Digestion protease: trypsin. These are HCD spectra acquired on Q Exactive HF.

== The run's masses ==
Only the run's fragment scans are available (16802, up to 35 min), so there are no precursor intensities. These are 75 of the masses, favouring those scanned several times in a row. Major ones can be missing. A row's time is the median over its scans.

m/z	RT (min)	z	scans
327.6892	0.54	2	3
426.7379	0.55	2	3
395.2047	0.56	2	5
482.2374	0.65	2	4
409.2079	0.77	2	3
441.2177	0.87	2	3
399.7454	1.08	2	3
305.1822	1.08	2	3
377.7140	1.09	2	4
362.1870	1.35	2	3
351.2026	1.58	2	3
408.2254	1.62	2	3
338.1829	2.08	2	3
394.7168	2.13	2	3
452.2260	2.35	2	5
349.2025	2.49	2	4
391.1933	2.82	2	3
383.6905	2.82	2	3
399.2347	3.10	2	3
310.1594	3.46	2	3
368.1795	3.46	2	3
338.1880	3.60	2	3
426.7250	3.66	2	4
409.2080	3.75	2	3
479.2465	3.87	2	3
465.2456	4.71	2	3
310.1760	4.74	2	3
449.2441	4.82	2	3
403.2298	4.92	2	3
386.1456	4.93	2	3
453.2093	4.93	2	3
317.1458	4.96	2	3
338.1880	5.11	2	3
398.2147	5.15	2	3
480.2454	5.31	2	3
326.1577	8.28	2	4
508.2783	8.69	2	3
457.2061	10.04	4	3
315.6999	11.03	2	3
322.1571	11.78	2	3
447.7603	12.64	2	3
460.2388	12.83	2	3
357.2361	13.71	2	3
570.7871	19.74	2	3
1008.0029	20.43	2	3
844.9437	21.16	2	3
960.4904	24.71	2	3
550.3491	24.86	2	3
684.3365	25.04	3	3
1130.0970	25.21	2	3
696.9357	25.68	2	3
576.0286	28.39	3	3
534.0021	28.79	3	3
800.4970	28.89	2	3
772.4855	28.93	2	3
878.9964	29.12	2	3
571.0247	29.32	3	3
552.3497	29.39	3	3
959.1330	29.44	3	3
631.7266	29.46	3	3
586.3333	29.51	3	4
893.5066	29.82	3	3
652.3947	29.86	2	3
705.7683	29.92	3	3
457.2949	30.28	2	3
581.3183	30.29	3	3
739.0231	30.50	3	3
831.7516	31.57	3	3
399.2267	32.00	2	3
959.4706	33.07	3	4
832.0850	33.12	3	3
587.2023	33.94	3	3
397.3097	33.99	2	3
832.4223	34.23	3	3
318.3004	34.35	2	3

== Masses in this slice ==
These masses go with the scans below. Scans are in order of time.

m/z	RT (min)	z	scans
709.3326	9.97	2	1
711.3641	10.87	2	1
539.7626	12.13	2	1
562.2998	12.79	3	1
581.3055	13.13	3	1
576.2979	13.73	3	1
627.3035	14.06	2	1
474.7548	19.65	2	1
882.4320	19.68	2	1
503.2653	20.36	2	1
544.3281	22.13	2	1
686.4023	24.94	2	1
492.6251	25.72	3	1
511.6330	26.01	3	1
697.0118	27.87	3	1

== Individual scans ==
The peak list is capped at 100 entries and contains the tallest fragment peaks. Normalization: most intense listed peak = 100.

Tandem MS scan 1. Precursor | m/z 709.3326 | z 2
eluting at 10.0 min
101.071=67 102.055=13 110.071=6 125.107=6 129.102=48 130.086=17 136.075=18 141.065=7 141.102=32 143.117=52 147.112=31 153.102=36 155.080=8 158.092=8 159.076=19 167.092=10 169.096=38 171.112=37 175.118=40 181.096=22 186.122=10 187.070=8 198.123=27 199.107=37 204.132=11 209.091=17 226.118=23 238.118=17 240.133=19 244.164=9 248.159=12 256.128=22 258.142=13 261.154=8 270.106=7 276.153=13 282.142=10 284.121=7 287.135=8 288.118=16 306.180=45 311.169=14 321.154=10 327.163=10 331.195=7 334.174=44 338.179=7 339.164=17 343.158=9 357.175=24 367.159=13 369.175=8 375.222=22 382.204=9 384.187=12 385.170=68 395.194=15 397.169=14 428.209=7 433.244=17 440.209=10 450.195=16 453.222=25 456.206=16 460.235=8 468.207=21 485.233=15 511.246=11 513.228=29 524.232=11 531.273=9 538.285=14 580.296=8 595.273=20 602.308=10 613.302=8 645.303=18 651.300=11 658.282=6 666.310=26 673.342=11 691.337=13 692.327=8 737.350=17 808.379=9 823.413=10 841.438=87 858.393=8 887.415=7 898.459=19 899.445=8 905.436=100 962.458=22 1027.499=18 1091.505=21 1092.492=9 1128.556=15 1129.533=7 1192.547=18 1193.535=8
Fragment ions: y1 = 147.112, y2 = 248.159, y3 = 395.194, y4 = 524.232, y5 = 595.273, y6 = 666.310, y7 = 737.350, y7++ = 369.175, y8 = 808.379, y9 = 905.436, y9++ = 453.222, y11 = 1091.505, y12 = 1192.547, y13++ = 645.303, b2 = 226.118, b3 = 327.163, b4 = 384.187, b5 = 513.228, y1-H2O = 129.102, y1-NH3 = 130.086, y3-CH4SO = 331.195, y4-CH4SO = 460.235, y5-CH4SO = 531.273, y6-CH4SO = 602.308, y9-CH4SO = 841.438, y11-CH4SO = 1027.499, y12-CH4SO = 1128.556, y13-CH4SO++ = 613.302, a1 = 101.071, a2 = 198.123, a5 = 485.233, PTG-H2O internal = 238.118, PAA internal = 240.133, PTG internal = 256.128, TGE-H2O internal = 270.106, GEP internal = 284.121, TGE internal = 288.118, PAAA internal = 311.169, AAAE internal = 343.158, PAAAA internal = 382.204, PTGE internal = 385.170, PAAAAE internal = 511.246, imm. E = 102.055
Best hit: [+57.0215]-APTGEPAAAAEM[+15.9949]TK (prob. 85%); else none of these (prob. 15%)

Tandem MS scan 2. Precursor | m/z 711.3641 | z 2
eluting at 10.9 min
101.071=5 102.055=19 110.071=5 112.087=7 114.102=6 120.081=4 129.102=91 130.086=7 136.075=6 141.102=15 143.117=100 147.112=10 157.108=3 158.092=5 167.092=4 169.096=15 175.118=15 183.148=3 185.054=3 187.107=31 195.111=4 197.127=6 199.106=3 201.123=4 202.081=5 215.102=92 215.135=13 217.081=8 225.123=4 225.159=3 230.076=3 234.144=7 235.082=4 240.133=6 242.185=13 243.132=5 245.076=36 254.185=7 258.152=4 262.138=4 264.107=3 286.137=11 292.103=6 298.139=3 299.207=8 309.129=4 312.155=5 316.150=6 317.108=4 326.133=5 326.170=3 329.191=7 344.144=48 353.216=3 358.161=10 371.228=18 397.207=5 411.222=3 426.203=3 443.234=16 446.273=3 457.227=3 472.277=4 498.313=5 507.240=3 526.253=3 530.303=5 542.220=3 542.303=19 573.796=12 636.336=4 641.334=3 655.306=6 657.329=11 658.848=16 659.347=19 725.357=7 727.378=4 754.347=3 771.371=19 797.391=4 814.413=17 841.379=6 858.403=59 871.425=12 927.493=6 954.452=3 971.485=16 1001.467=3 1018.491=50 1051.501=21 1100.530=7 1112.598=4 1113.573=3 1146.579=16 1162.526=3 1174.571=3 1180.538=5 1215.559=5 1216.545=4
Fragment ions: y1 = 147.112, y2 = 234.144, y3 = 397.207, y8 = 954.452, y9 = 1051.501, y9++ = 526.253, y10 = 1180.538, b2 = 242.185, b3 = 371.228, y1-H2O = 129.102, y1-NH3 = 130.086, y10-H2O = 1162.526, b2-NH3 = 225.159, b3-H2O = 353.216, imm. E = 102.055, imm. Y = 136.075
Best hit: LKEPENSNIYSK (prob. 75%); else none of these (prob. 25%)

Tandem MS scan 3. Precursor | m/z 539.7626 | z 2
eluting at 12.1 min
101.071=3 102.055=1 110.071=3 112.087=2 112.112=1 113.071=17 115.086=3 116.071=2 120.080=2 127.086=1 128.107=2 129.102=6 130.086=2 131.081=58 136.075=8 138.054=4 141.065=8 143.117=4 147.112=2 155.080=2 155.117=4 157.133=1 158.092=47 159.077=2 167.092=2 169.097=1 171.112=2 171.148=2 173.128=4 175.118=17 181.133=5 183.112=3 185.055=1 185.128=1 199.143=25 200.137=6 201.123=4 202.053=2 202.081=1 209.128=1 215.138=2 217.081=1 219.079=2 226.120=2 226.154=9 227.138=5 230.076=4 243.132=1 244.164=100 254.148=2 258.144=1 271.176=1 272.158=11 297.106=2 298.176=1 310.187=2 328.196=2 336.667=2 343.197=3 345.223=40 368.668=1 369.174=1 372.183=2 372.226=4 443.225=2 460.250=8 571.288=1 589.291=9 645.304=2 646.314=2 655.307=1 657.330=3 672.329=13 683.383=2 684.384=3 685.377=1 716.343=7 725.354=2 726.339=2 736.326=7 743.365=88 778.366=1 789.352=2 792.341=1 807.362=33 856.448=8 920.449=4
Fragment ions: y1 = 175.118, y3 = 345.223, y4 = 460.250, y5 = 589.291, y6 = 736.326, y6++ = 368.668, y7 = 807.362, y8 = 920.449, b1 = 159.077, b2 = 272.158, b3 = 343.197, y1-NH3 = 158.092, y2-NH3 = 271.176, y3-NH3 = 328.196, y4-NH3 = 443.225, y6-CH4SO = 672.329, y6-CH4SO++ = 336.667, y7-CH4SO = 743.365, y7-H2O = 789.352, y8-CH4SO = 856.448, b2-H2O = 254.148, a1 = 131.081, a2 = 244.164, GL-CO internal = 143.117, IA-CO internal = 157.133, GL internal = 171.112, IA internal = 185.128, AM[+15.9949] internal = 219.079, imm. E = 102.055, imm. R-NH3 = 112.087
Best hit: [+57.0215]-TIAM[+15.9949]EDGLR (prob. 90%)

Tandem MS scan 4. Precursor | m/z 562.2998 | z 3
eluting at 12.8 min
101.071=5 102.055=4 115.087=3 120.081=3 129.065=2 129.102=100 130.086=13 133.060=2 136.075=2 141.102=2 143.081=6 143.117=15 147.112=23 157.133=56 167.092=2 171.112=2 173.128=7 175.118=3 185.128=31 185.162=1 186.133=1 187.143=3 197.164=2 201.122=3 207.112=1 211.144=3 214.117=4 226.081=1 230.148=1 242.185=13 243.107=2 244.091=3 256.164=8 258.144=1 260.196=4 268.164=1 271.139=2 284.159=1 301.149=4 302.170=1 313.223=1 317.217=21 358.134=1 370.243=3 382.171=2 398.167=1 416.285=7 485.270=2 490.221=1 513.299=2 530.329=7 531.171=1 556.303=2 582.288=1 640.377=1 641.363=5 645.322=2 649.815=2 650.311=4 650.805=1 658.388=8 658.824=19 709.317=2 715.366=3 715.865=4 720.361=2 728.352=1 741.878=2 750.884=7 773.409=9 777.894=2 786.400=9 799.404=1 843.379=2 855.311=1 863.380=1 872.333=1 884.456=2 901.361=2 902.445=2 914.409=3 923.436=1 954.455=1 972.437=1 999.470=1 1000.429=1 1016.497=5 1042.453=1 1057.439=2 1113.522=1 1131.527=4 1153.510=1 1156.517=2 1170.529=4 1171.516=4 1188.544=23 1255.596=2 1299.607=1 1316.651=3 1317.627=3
Fragment ions: y1 = 147.112, y2 = 260.196, y3 = 317.217, y4 = 416.285, y5 = 530.329, y6 = 658.388, y7 = 773.409, y9 = 1016.497, y10 = 1131.527, y11 = 1188.544, y12++ = 658.824, y13++ = 715.366, y14++ = 750.884, y15++ = 786.400, b2 = 185.128, b3 = 256.164, y1-H2O = 129.102, y1-NH3 = 130.086, y2-H2O = 242.185, y5-NH3 = 513.299, y6-NH3 = 641.363, y9-NH3 = 999.470, y10-H2O = 1113.522, y11-H2O = 1170.529, y11-NH3 = 1171.516, y12-NH3 = 1299.607, y12-H2O++ = 649.815, y12-NH3++ = 650.311, y14-H2O++ = 741.878, y15-NH3++ = 777.894, a2 = 157.133, AA-CO internal = 115.087, AA internal = 143.081, GI-CO internal = 143.117, GI internal = 171.112, NV internal = 214.117, NE-H2O internal = 226.081, QN internal = 243.107, NE internal = 244.091, NVG internal = 271.139, KGD internal = 301.149, ALK internal = 313.223, DQN internal = 358.134, ALKG internal = 370.243, imm. Q = 101.071, imm. E = 102.055, b2 13C = 186.133, y13++ 13C = 715.865
Best hit: IAALKGDNEDQNVGIK (prob. 99%)

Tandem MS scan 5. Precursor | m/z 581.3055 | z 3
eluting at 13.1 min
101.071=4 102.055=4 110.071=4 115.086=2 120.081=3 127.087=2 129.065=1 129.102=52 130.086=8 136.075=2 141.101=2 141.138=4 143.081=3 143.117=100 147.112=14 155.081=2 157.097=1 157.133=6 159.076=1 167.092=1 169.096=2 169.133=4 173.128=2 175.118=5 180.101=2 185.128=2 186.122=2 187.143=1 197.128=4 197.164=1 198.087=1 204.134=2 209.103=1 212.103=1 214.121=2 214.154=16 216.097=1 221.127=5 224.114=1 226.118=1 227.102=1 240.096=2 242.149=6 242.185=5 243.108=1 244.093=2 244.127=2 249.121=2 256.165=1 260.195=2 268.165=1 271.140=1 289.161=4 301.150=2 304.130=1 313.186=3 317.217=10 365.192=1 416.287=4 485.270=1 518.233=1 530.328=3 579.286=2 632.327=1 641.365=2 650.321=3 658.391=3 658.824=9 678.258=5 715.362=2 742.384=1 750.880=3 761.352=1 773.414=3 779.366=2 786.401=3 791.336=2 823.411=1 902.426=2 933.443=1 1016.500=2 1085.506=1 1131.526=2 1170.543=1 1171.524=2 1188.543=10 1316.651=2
Relative to scan 4, the neutral mass is about 57.02 Da heavier. The peaks in common include that scan's y7, y9, y10, y11, y12++, y13++, y14++ and y15++. Shifted by that mass: scan 4's b2 to 242.149, b3 to 313.186.
Fragment ions: y1 = 147.112, y2 = 260.195, y3 = 317.217, y4 = 416.287, y5 = 530.328, y6 = 658.391, y7 = 773.414, y9 = 1016.500, y10 = 1131.526, y11 = 1188.543, y12 = 1316.651, y12++ = 658.824, y13++ = 715.362, y14++ = 750.880, y15++ = 786.401, b2 = 242.149, b3 = 313.186, y1-H2O = 129.102, y1-NH3 = 130.086, y2-H2O = 242.185, y6-NH3 = 641.365, y11-H2O = 1170.543, y11-NH3 = 1171.524, a1 = 143.117, a2 = 214.154, AA-CO internal = 115.086, AA internal = 143.081, VG internal = 157.097, AL-CO internal = 157.133, AL internal = 185.128, KG internal = 186.122, NE-CO internal = 216.097, QN internal = 243.108, NE internal = 244.093, AAL internal = 256.165, NVG internal = 271.140, KGD internal = 301.150, imm. Q = 101.071, imm. E = 102.055
Best hit: [+57.0215]-IAALKGDNEDQNVGIK (prob. 90%)

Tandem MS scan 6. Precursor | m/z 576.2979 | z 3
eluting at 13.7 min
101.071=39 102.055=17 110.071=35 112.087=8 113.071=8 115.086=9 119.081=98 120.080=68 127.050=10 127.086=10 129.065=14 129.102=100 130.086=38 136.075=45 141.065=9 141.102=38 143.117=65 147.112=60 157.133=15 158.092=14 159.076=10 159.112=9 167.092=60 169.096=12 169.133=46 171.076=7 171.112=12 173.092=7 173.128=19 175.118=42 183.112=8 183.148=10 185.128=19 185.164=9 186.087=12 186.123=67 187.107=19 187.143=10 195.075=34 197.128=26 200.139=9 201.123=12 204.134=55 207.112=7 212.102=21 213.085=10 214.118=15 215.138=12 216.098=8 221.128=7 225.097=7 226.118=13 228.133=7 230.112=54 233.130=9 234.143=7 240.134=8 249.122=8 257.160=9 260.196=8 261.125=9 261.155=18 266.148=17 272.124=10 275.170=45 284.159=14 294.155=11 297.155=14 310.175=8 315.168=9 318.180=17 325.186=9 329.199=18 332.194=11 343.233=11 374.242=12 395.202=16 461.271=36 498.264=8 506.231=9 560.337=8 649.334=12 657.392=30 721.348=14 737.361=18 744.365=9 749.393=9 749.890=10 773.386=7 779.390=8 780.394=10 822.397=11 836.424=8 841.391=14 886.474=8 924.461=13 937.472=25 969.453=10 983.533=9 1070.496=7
Fragment ions: y1 = 147.112, y2 = 204.134, y3 = 275.170, y4 = 374.242, y5 = 461.271, y6 = 560.337, y7 = 657.392, y7++ = 329.199, y12++ = 649.334, y14++ = 749.393, b2 = 230.112, b9 = 1070.496, y1-H2O = 129.102, y1-NH3 = 130.086, y2-H2O = 186.123, y2-NH3 = 187.107, y3-H2O = 257.160, b2-H2O = 212.102, b2-NH3 = 213.085, VAG internal = 228.133, PVS-H2O internal = 266.148, PVS internal = 284.159, SVAG internal = 315.168, TVH[+57.0215] internal = 395.202, imm. Q = 101.071, imm. H = 110.071, imm. F = 120.080, y14++ 13C = 749.890
Best hit: TQTVH[+57.0215]FQGNPVSVAGK (prob. 70%); else none of these (prob. 30%)

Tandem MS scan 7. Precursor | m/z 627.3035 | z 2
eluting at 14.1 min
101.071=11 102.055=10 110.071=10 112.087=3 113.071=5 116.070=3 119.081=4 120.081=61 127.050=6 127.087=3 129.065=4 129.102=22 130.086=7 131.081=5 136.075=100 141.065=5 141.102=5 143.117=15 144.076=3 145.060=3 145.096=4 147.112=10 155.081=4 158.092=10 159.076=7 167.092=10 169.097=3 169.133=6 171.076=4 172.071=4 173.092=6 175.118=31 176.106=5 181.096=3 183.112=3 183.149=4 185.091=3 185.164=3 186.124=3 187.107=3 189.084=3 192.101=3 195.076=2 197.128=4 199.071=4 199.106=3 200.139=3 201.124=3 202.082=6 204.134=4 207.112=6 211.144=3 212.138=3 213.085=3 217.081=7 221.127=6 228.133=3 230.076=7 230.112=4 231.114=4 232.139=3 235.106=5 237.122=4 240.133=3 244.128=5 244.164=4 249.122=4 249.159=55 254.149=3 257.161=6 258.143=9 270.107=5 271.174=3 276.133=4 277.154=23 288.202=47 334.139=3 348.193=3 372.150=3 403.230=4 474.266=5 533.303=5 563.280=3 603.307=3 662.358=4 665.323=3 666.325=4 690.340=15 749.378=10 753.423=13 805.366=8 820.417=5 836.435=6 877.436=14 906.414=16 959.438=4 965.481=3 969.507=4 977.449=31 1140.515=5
Fragment ions: y1 = 175.118, y2 = 288.202, y3 = 403.230, y4 = 474.266, y5 = 603.307, y6 = 690.340, y7 = 805.366, y8 = 906.414, y9 = 977.449, y10 = 1140.515, b2 = 277.154, b3 = 348.193, y1-NH3 = 158.092, y2-NH3 = 271.174, y9-H2O = 959.438, a2 = 249.159, AT-CO internal = 145.096, AT-H2O internal = 155.081, AT internal = 173.092, TD-CO internal = 189.084, TD-H2O internal = 199.071, YA-CO internal = 207.112, TD internal = 217.081, YA internal = 235.106, imm. E = 102.055, imm. R-NH3 = 112.087, imm. Y = 136.075
Best hit: LYATDSEADLR (prob. 99%)

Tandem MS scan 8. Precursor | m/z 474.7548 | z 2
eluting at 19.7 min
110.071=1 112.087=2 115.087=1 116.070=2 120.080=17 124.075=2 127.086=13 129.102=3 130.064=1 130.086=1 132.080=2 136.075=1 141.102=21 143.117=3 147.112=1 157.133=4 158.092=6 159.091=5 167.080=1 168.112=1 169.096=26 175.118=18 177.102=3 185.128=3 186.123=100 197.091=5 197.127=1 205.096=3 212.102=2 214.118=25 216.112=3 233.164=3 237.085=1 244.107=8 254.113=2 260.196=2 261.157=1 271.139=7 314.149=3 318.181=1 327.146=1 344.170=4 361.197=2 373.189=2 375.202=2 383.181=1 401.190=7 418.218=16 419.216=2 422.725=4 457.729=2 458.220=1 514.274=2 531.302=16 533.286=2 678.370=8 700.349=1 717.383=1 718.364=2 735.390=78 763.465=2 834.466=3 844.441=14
Fragment ions: y1 = 175.118, y2 = 361.197, y3 = 418.218, y5 = 678.370, y6 = 735.390, y7 = 834.466, b2 = 214.118, b3 = 271.139, y1-NH3 = 158.092, y2-NH3 = 344.170, y3-NH3 = 401.190, y6-NH3 = 718.364, b2-NH3 = 197.091, b3-NH3 = 254.113, a2 = 186.123, GF-CO internal = 177.102, GF internal = 205.096, GW-CO internal = 216.112, FI-CO internal = 233.164, GW internal = 244.107, FI internal = 261.157, GFI internal = 318.181, GFIG internal = 375.202, imm. R-NH3 = 112.087, imm. F = 120.080, imm. W = 159.091
Best hit: NVGFIGWR (prob. 99%)

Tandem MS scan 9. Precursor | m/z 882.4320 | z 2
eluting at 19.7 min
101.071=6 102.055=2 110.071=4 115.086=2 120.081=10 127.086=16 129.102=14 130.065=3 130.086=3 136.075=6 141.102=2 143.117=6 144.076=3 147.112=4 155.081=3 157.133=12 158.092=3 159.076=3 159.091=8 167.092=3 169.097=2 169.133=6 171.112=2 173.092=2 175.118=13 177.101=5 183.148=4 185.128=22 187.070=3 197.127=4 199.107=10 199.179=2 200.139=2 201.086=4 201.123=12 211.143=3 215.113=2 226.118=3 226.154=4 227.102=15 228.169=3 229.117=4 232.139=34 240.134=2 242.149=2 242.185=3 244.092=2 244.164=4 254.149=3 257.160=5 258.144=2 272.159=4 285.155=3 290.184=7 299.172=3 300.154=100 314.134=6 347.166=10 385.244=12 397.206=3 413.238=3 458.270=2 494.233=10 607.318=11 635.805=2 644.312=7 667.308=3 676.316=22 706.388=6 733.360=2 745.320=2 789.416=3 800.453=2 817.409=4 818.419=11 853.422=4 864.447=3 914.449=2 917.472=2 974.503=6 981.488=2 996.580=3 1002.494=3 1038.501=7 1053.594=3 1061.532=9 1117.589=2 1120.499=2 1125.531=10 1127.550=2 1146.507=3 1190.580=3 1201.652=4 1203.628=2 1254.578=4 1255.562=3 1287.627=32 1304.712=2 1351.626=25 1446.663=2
Fragment ions: y1 = 175.118, y2 = 232.139, y3 = 347.166, y4 = 494.233, y5 = 607.318, y6 = 706.388, y7 = 853.422, y9 = 1038.501, y10 = 1125.531, y11 = 1254.578, y12 = 1351.626, y12++ = 676.316, b2 = 185.128, b3 = 300.154, b4 = 413.238, y1-NH3 = 158.092, y2-NH3 = 215.113, y9-CH4SO = 974.503, y10-CH4SO = 1061.532, y11-CH4SO = 1190.580, y12-CH4SO = 1287.627, y12-H2O++ = 667.308, a2 = 157.133, a3 = 272.159, a4 = 385.244, AD-CO internal = 159.076, LP-CO internal = 183.148, AD internal = 187.070, PE-CO internal = 199.107, DL-CO internal = 201.123, LP internal = 211.143, PE internal = 227.102, DL internal = 229.117, PES internal = 314.134, ADLP internal = 397.206, imm. Q = 101.071, imm. E = 102.055, imm. F = 120.081
Best hit: LADLPESGQM[+15.9949]VLFDGR (prob. 99%)

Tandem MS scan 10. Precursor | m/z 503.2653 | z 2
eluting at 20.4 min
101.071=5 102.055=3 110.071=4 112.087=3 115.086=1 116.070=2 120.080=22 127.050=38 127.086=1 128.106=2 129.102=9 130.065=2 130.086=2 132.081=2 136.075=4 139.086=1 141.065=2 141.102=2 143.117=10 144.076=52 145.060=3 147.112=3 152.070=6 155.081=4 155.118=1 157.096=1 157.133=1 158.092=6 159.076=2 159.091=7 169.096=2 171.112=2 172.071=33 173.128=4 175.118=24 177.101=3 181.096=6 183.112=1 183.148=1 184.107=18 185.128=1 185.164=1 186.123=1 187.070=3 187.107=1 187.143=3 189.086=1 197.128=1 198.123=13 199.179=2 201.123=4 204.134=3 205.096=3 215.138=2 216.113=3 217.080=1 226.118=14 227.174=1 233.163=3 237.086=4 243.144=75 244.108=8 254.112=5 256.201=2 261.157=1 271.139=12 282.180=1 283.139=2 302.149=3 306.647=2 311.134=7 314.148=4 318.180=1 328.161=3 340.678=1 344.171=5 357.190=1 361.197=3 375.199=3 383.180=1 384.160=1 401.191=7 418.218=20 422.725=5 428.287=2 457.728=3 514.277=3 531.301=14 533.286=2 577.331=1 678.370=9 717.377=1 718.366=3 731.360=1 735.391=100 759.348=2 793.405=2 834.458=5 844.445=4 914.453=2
Compared with scan 8, the neutral mass is about 57.02 Da heavier. Recurring here: that scan's y1, y2, y3, y5, y6 and y7. Shifted by that mass: scan 8's b2 to 271.139, b3 to 328.161.
Fragment ions: y1 = 175.118, y2 = 361.197, y3 = 418.218, y4 = 531.301, y5 = 678.370, y6 = 735.391, y7 = 834.458, b1 = 172.071, b2 = 271.139, b3 = 328.161, y1-NH3 = 158.092, y2-NH3 = 344.171, y3-NH3 = 401.191, y4-NH3 = 514.277, y6-NH3 = 718.366, b2-NH3 = 254.112, b3-NH3 = 311.134, a1 = 144.076, a2 = 243.144, VG-CO internal = 129.102, IG-CO internal = 143.117, VG internal = 157.096, IG internal = 171.112, GF-CO internal = 177.101, GF internal = 205.096, GW-CO internal = 216.113, FI-CO internal = 233.163, GW internal = 244.108, FI internal = 261.157, GFI internal = 318.180, IGW internal = 357.190, GFIG internal = 375.199, imm. R-NH3 = 112.087, imm. F = 120.080, imm. W = 159.091
Best hit: [+57.0215]-NVGFIGWR (prob. 80%); else none of these (prob. 20%)

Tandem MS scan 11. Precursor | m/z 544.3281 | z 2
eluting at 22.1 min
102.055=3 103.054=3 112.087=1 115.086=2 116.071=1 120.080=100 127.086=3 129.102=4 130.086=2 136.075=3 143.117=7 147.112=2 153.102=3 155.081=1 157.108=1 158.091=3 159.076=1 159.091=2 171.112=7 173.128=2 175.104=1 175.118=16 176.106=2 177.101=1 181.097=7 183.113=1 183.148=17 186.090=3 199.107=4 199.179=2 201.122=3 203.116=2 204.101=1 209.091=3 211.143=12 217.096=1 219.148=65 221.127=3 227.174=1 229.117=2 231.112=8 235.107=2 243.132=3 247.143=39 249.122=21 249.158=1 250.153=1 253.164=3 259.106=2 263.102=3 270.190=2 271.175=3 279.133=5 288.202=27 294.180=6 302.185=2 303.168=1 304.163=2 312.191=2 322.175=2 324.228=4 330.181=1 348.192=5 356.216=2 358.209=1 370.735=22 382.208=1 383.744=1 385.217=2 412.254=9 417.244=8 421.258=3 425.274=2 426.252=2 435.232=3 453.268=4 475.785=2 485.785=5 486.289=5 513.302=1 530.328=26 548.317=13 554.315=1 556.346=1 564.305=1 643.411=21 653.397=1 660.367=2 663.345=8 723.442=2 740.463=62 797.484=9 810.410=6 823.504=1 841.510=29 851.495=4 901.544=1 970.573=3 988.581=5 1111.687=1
Fragment ions: y1 = 175.118, y2 = 288.202, y3 = 417.244, y4 = 530.328, y5 = 643.411, y6 = 740.463, y6++ = 370.735, y7 = 841.510, y7++ = 421.258, y8 = 988.581, b2 = 247.143, b3 = 348.192, y1-H2O = 157.108, y1-NH3 = 158.091, y2-H2O = 270.190, y2-NH3 = 271.175, y4-NH3 = 513.302, y6-NH3 = 723.442, y7-H2O = 823.504, y7-H2O++ = 412.254, y8-H2O = 970.573, y8-H2O++ = 485.785, b3-H2O = 330.181, b6-H2O = 653.397, a2 = 219.148, TP-CO internal = 171.112, TP-H2O internal = 181.097, PL-CO internal = 183.148, TP internal = 199.107, LL-CO internal = 199.179, PL internal = 211.143, FT-CO internal = 221.127, LL internal = 227.174, FT-H2O internal = 231.112, LE internal = 243.132, FT internal = 249.122, TPL-H2O internal = 294.180, TPL internal = 312.191, PLL internal = 324.228, LLE internal = 356.216, TPLL internal = 425.274, PLLE internal = 453.268, imm. E = 102.055, imm. R-NH3 = 112.087, imm. F = 120.080, y8-H2O++ 13C = 486.289
Best hit: VFTPLLEIR (prob. 99%)

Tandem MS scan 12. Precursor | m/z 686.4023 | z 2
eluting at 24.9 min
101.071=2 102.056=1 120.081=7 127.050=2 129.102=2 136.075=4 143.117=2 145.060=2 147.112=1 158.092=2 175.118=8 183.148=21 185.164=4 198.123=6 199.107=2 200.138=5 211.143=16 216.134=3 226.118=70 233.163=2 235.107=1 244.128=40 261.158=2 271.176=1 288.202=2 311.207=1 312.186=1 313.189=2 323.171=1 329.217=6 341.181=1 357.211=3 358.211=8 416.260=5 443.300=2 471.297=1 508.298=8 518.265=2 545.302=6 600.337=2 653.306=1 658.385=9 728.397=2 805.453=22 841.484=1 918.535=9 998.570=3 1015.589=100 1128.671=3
Fragment ions: y1 = 175.118, y2 = 288.202, y3 = 416.260, y4 = 545.302, y5 = 658.385, y6 = 805.453, y7 = 918.535, y8 = 1015.589, y8++ = 508.298, y9 = 1128.671, b2 = 145.060, b3 = 244.128, b4 = 357.211, y1-NH3 = 158.092, y2-NH3 = 271.176, y8-NH3 = 998.570, b2-H2O = 127.050, b3-H2O = 226.118, a3 = 216.134, a4 = 329.217, IP-CO internal = 183.148, IP internal = 211.143, LF-CO internal = 233.163, LF internal = 261.158, PLF internal = 358.211, IPLF internal = 471.297, PLFIE internal = 600.337, PLFIEQ internal = 728.397, imm. Q = 101.071, imm. E = 102.056, imm. F = 120.081
Best hit: GSVIPLFIEQIR (prob. 99%)

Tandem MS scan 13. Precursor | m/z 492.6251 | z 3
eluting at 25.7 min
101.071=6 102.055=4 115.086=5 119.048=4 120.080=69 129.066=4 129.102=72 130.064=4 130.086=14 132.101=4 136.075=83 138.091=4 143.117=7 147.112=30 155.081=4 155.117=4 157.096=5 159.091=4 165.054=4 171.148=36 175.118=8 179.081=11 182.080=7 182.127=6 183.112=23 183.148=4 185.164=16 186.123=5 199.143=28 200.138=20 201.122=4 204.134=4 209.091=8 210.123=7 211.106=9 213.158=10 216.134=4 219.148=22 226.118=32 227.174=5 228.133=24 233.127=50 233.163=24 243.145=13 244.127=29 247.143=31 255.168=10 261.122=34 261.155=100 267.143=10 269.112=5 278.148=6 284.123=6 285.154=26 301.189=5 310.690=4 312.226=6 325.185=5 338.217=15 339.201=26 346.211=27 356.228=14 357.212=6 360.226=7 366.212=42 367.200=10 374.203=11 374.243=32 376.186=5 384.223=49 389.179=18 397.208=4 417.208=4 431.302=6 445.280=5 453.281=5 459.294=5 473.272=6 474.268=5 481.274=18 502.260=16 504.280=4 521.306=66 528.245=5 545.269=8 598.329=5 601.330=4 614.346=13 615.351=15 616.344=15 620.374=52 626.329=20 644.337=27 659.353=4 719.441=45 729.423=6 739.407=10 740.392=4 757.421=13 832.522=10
Fragment ions: y1 = 147.112, y2 = 261.155, y4 = 521.306, y5 = 620.374, y5++ = 310.690, y6 = 719.441, y6++ = 360.226, y7 = 832.522, b2 = 228.133, b3 = 285.154, b4 = 384.223, b5 = 481.274, b6 = 644.337, b7 = 757.421, y1-H2O = 129.102, y1-NH3 = 130.086, y2-H2O = 243.145, y2-NH3 = 244.127, y3-H2O = 356.228, y3-NH3 = 357.212, y4-NH3 = 504.280, b2-H2O = 210.123, b2-NH3 = 211.106, b3-H2O = 267.143, b4-H2O = 366.212, b4-NH3 = 367.200, b6-H2O = 626.329, b7-H2O = 739.407, b7-NH3 = 740.392, a1 = 101.071, a2 = 200.138, a5 = 453.281, a6 = 616.344, a7 = 729.423, VG internal = 157.096, VV-CO internal = 171.148, IV-CO internal = 185.164, VV internal = 199.143, IV internal = 213.158, VF-CO internal = 219.148, PY-CO internal = 233.127, VF internal = 247.143, PY internal = 261.122, IVV internal = 312.226, VVF internal = 346.211, PYI internal = 374.203, GVPY internal = 417.208, IVVF internal = 459.294, VPYI internal = 473.272, VFLN internal = 474.268, imm. F = 120.080, imm. Y = 136.075
Best hit: QVGVPYIVVFLNK (prob. 99%)

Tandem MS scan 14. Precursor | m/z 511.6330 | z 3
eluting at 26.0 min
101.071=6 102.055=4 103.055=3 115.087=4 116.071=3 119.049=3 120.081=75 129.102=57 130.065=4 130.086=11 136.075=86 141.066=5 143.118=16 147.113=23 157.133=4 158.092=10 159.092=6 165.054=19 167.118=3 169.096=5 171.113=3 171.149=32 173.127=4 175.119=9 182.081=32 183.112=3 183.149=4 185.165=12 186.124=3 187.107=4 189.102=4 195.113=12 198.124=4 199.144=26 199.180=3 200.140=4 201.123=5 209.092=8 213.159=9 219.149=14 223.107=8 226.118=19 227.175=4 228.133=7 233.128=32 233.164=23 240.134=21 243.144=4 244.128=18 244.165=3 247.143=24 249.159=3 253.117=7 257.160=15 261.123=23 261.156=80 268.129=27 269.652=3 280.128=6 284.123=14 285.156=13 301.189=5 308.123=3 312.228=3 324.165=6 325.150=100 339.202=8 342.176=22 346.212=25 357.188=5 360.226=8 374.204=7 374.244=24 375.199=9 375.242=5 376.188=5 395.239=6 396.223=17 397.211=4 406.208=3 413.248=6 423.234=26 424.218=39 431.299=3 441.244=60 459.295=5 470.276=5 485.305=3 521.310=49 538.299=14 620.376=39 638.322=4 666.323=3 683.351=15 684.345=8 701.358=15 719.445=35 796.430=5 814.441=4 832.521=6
Relative to scan 13, the neutral mass is about 57.02 Da heavier. Recurring here: scan 13's y1, y2, y4, y5, y6, y6++ and y7. Moved by the same mass: that scan's b2 to 285.156, b3 to 342.176, b4 to 441.244, b5 to 538.299, b6 to 701.358.
Fragment ions: y1 = 147.113, y2 = 261.156, y3 = 374.244, y4 = 521.310, y5 = 620.376, y6 = 719.445, y6++ = 360.226, y7 = 832.521, b2 = 285.156, b3 = 342.176, b4 = 441.244, b5 = 538.299, b6 = 701.358, b7 = 814.441, y1-H2O = 129.102, y1-NH3 = 130.086, y2-H2O = 243.144, y2-NH3 = 244.128, b2-NH3 = 268.129, b3-H2O = 324.165, b3-NH3 = 325.150, b4-H2O = 423.234, b4-NH3 = 424.218, b6-H2O = 683.351, b7-H2O = 796.430, a1 = 158.092, a2 = 257.160, a4 = 413.248, VV-CO internal = 171.149, IV-CO internal = 185.165, VV internal = 199.144, LN-CO internal = 200.140, IV internal = 213.159, VF-CO internal = 219.149, LN internal = 228.133, PY-CO internal = 233.128, VF internal = 247.143, PY internal = 261.123, IVV internal = 312.228, VVF internal = 346.212, PYI internal = 374.204, FLN internal = 375.199, IVVF internal = 459.295, imm. Q = 101.071, imm. F = 120.081, imm. Y = 136.075
Best hit: [+57.0215]-QVGVPYIVVFLNK (prob. 60%); else none of these (prob. 40%)

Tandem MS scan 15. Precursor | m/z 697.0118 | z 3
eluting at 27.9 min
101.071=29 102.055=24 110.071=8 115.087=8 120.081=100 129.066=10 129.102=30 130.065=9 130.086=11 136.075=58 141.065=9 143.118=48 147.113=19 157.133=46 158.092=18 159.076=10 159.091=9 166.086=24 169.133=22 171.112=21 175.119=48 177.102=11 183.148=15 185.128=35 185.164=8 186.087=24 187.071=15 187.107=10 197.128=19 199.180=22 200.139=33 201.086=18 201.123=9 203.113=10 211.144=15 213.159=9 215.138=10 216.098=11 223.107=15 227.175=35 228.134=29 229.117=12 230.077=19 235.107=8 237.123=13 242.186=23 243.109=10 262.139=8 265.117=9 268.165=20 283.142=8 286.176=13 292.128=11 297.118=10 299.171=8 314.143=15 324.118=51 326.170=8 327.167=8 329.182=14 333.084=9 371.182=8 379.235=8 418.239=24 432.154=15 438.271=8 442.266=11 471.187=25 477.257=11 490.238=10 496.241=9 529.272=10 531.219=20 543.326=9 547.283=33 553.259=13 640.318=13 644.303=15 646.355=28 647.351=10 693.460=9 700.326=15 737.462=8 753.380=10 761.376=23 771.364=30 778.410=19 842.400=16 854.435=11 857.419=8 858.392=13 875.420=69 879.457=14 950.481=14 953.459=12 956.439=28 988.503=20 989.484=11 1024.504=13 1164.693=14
Fragment ions: y1 = 175.119, y4 = 418.239, y5 = 547.283, y6 = 646.355, y7 = 761.376, y8 = 875.420, y9 = 988.503, b2 = 185.128, b3 = 286.176, y1-NH3 = 158.092, y5-H2O = 529.272, y8-NH3 = 858.392, b3-H2O = 268.165, a2 = 157.133, imm. E = 102.055, imm. F = 120.081, imm. Y = 136.075
Best hit: ALTYYFDNLINDVESGVR (prob. 99%)

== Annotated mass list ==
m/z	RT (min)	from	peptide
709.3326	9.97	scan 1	[+57.0215]-APTGEPAAAAEM[+15.9949]TK
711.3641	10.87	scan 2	LKEPENSNIYSK (uncertain)
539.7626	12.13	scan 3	[+57.0215]-TIAM[+15.9949]EDGLR
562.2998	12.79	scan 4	IAALKGDNEDQNVGIK
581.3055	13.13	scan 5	[+57.0215]-IAALKGDNEDQNVGIK
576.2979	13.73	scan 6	TQTVH[+57.0215]FQGNPVSVAGK (uncertain)
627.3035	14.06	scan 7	LYATDSEADLR
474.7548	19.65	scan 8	NVGFIGWR
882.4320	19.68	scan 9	LADLPESGQM[+15.9949]VLFDGR
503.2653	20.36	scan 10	[+57.0215]-NVGFIGWR (uncertain)
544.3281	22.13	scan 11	VFTPLLEIR
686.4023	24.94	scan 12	GSVIPLFIEQIR
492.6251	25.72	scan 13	QVGVPYIVVFLNK
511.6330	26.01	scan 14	[+57.0215]-QVGVPYIVVFLNK (uncertain)
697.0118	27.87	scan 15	ALTYYFDNLINDVESGVR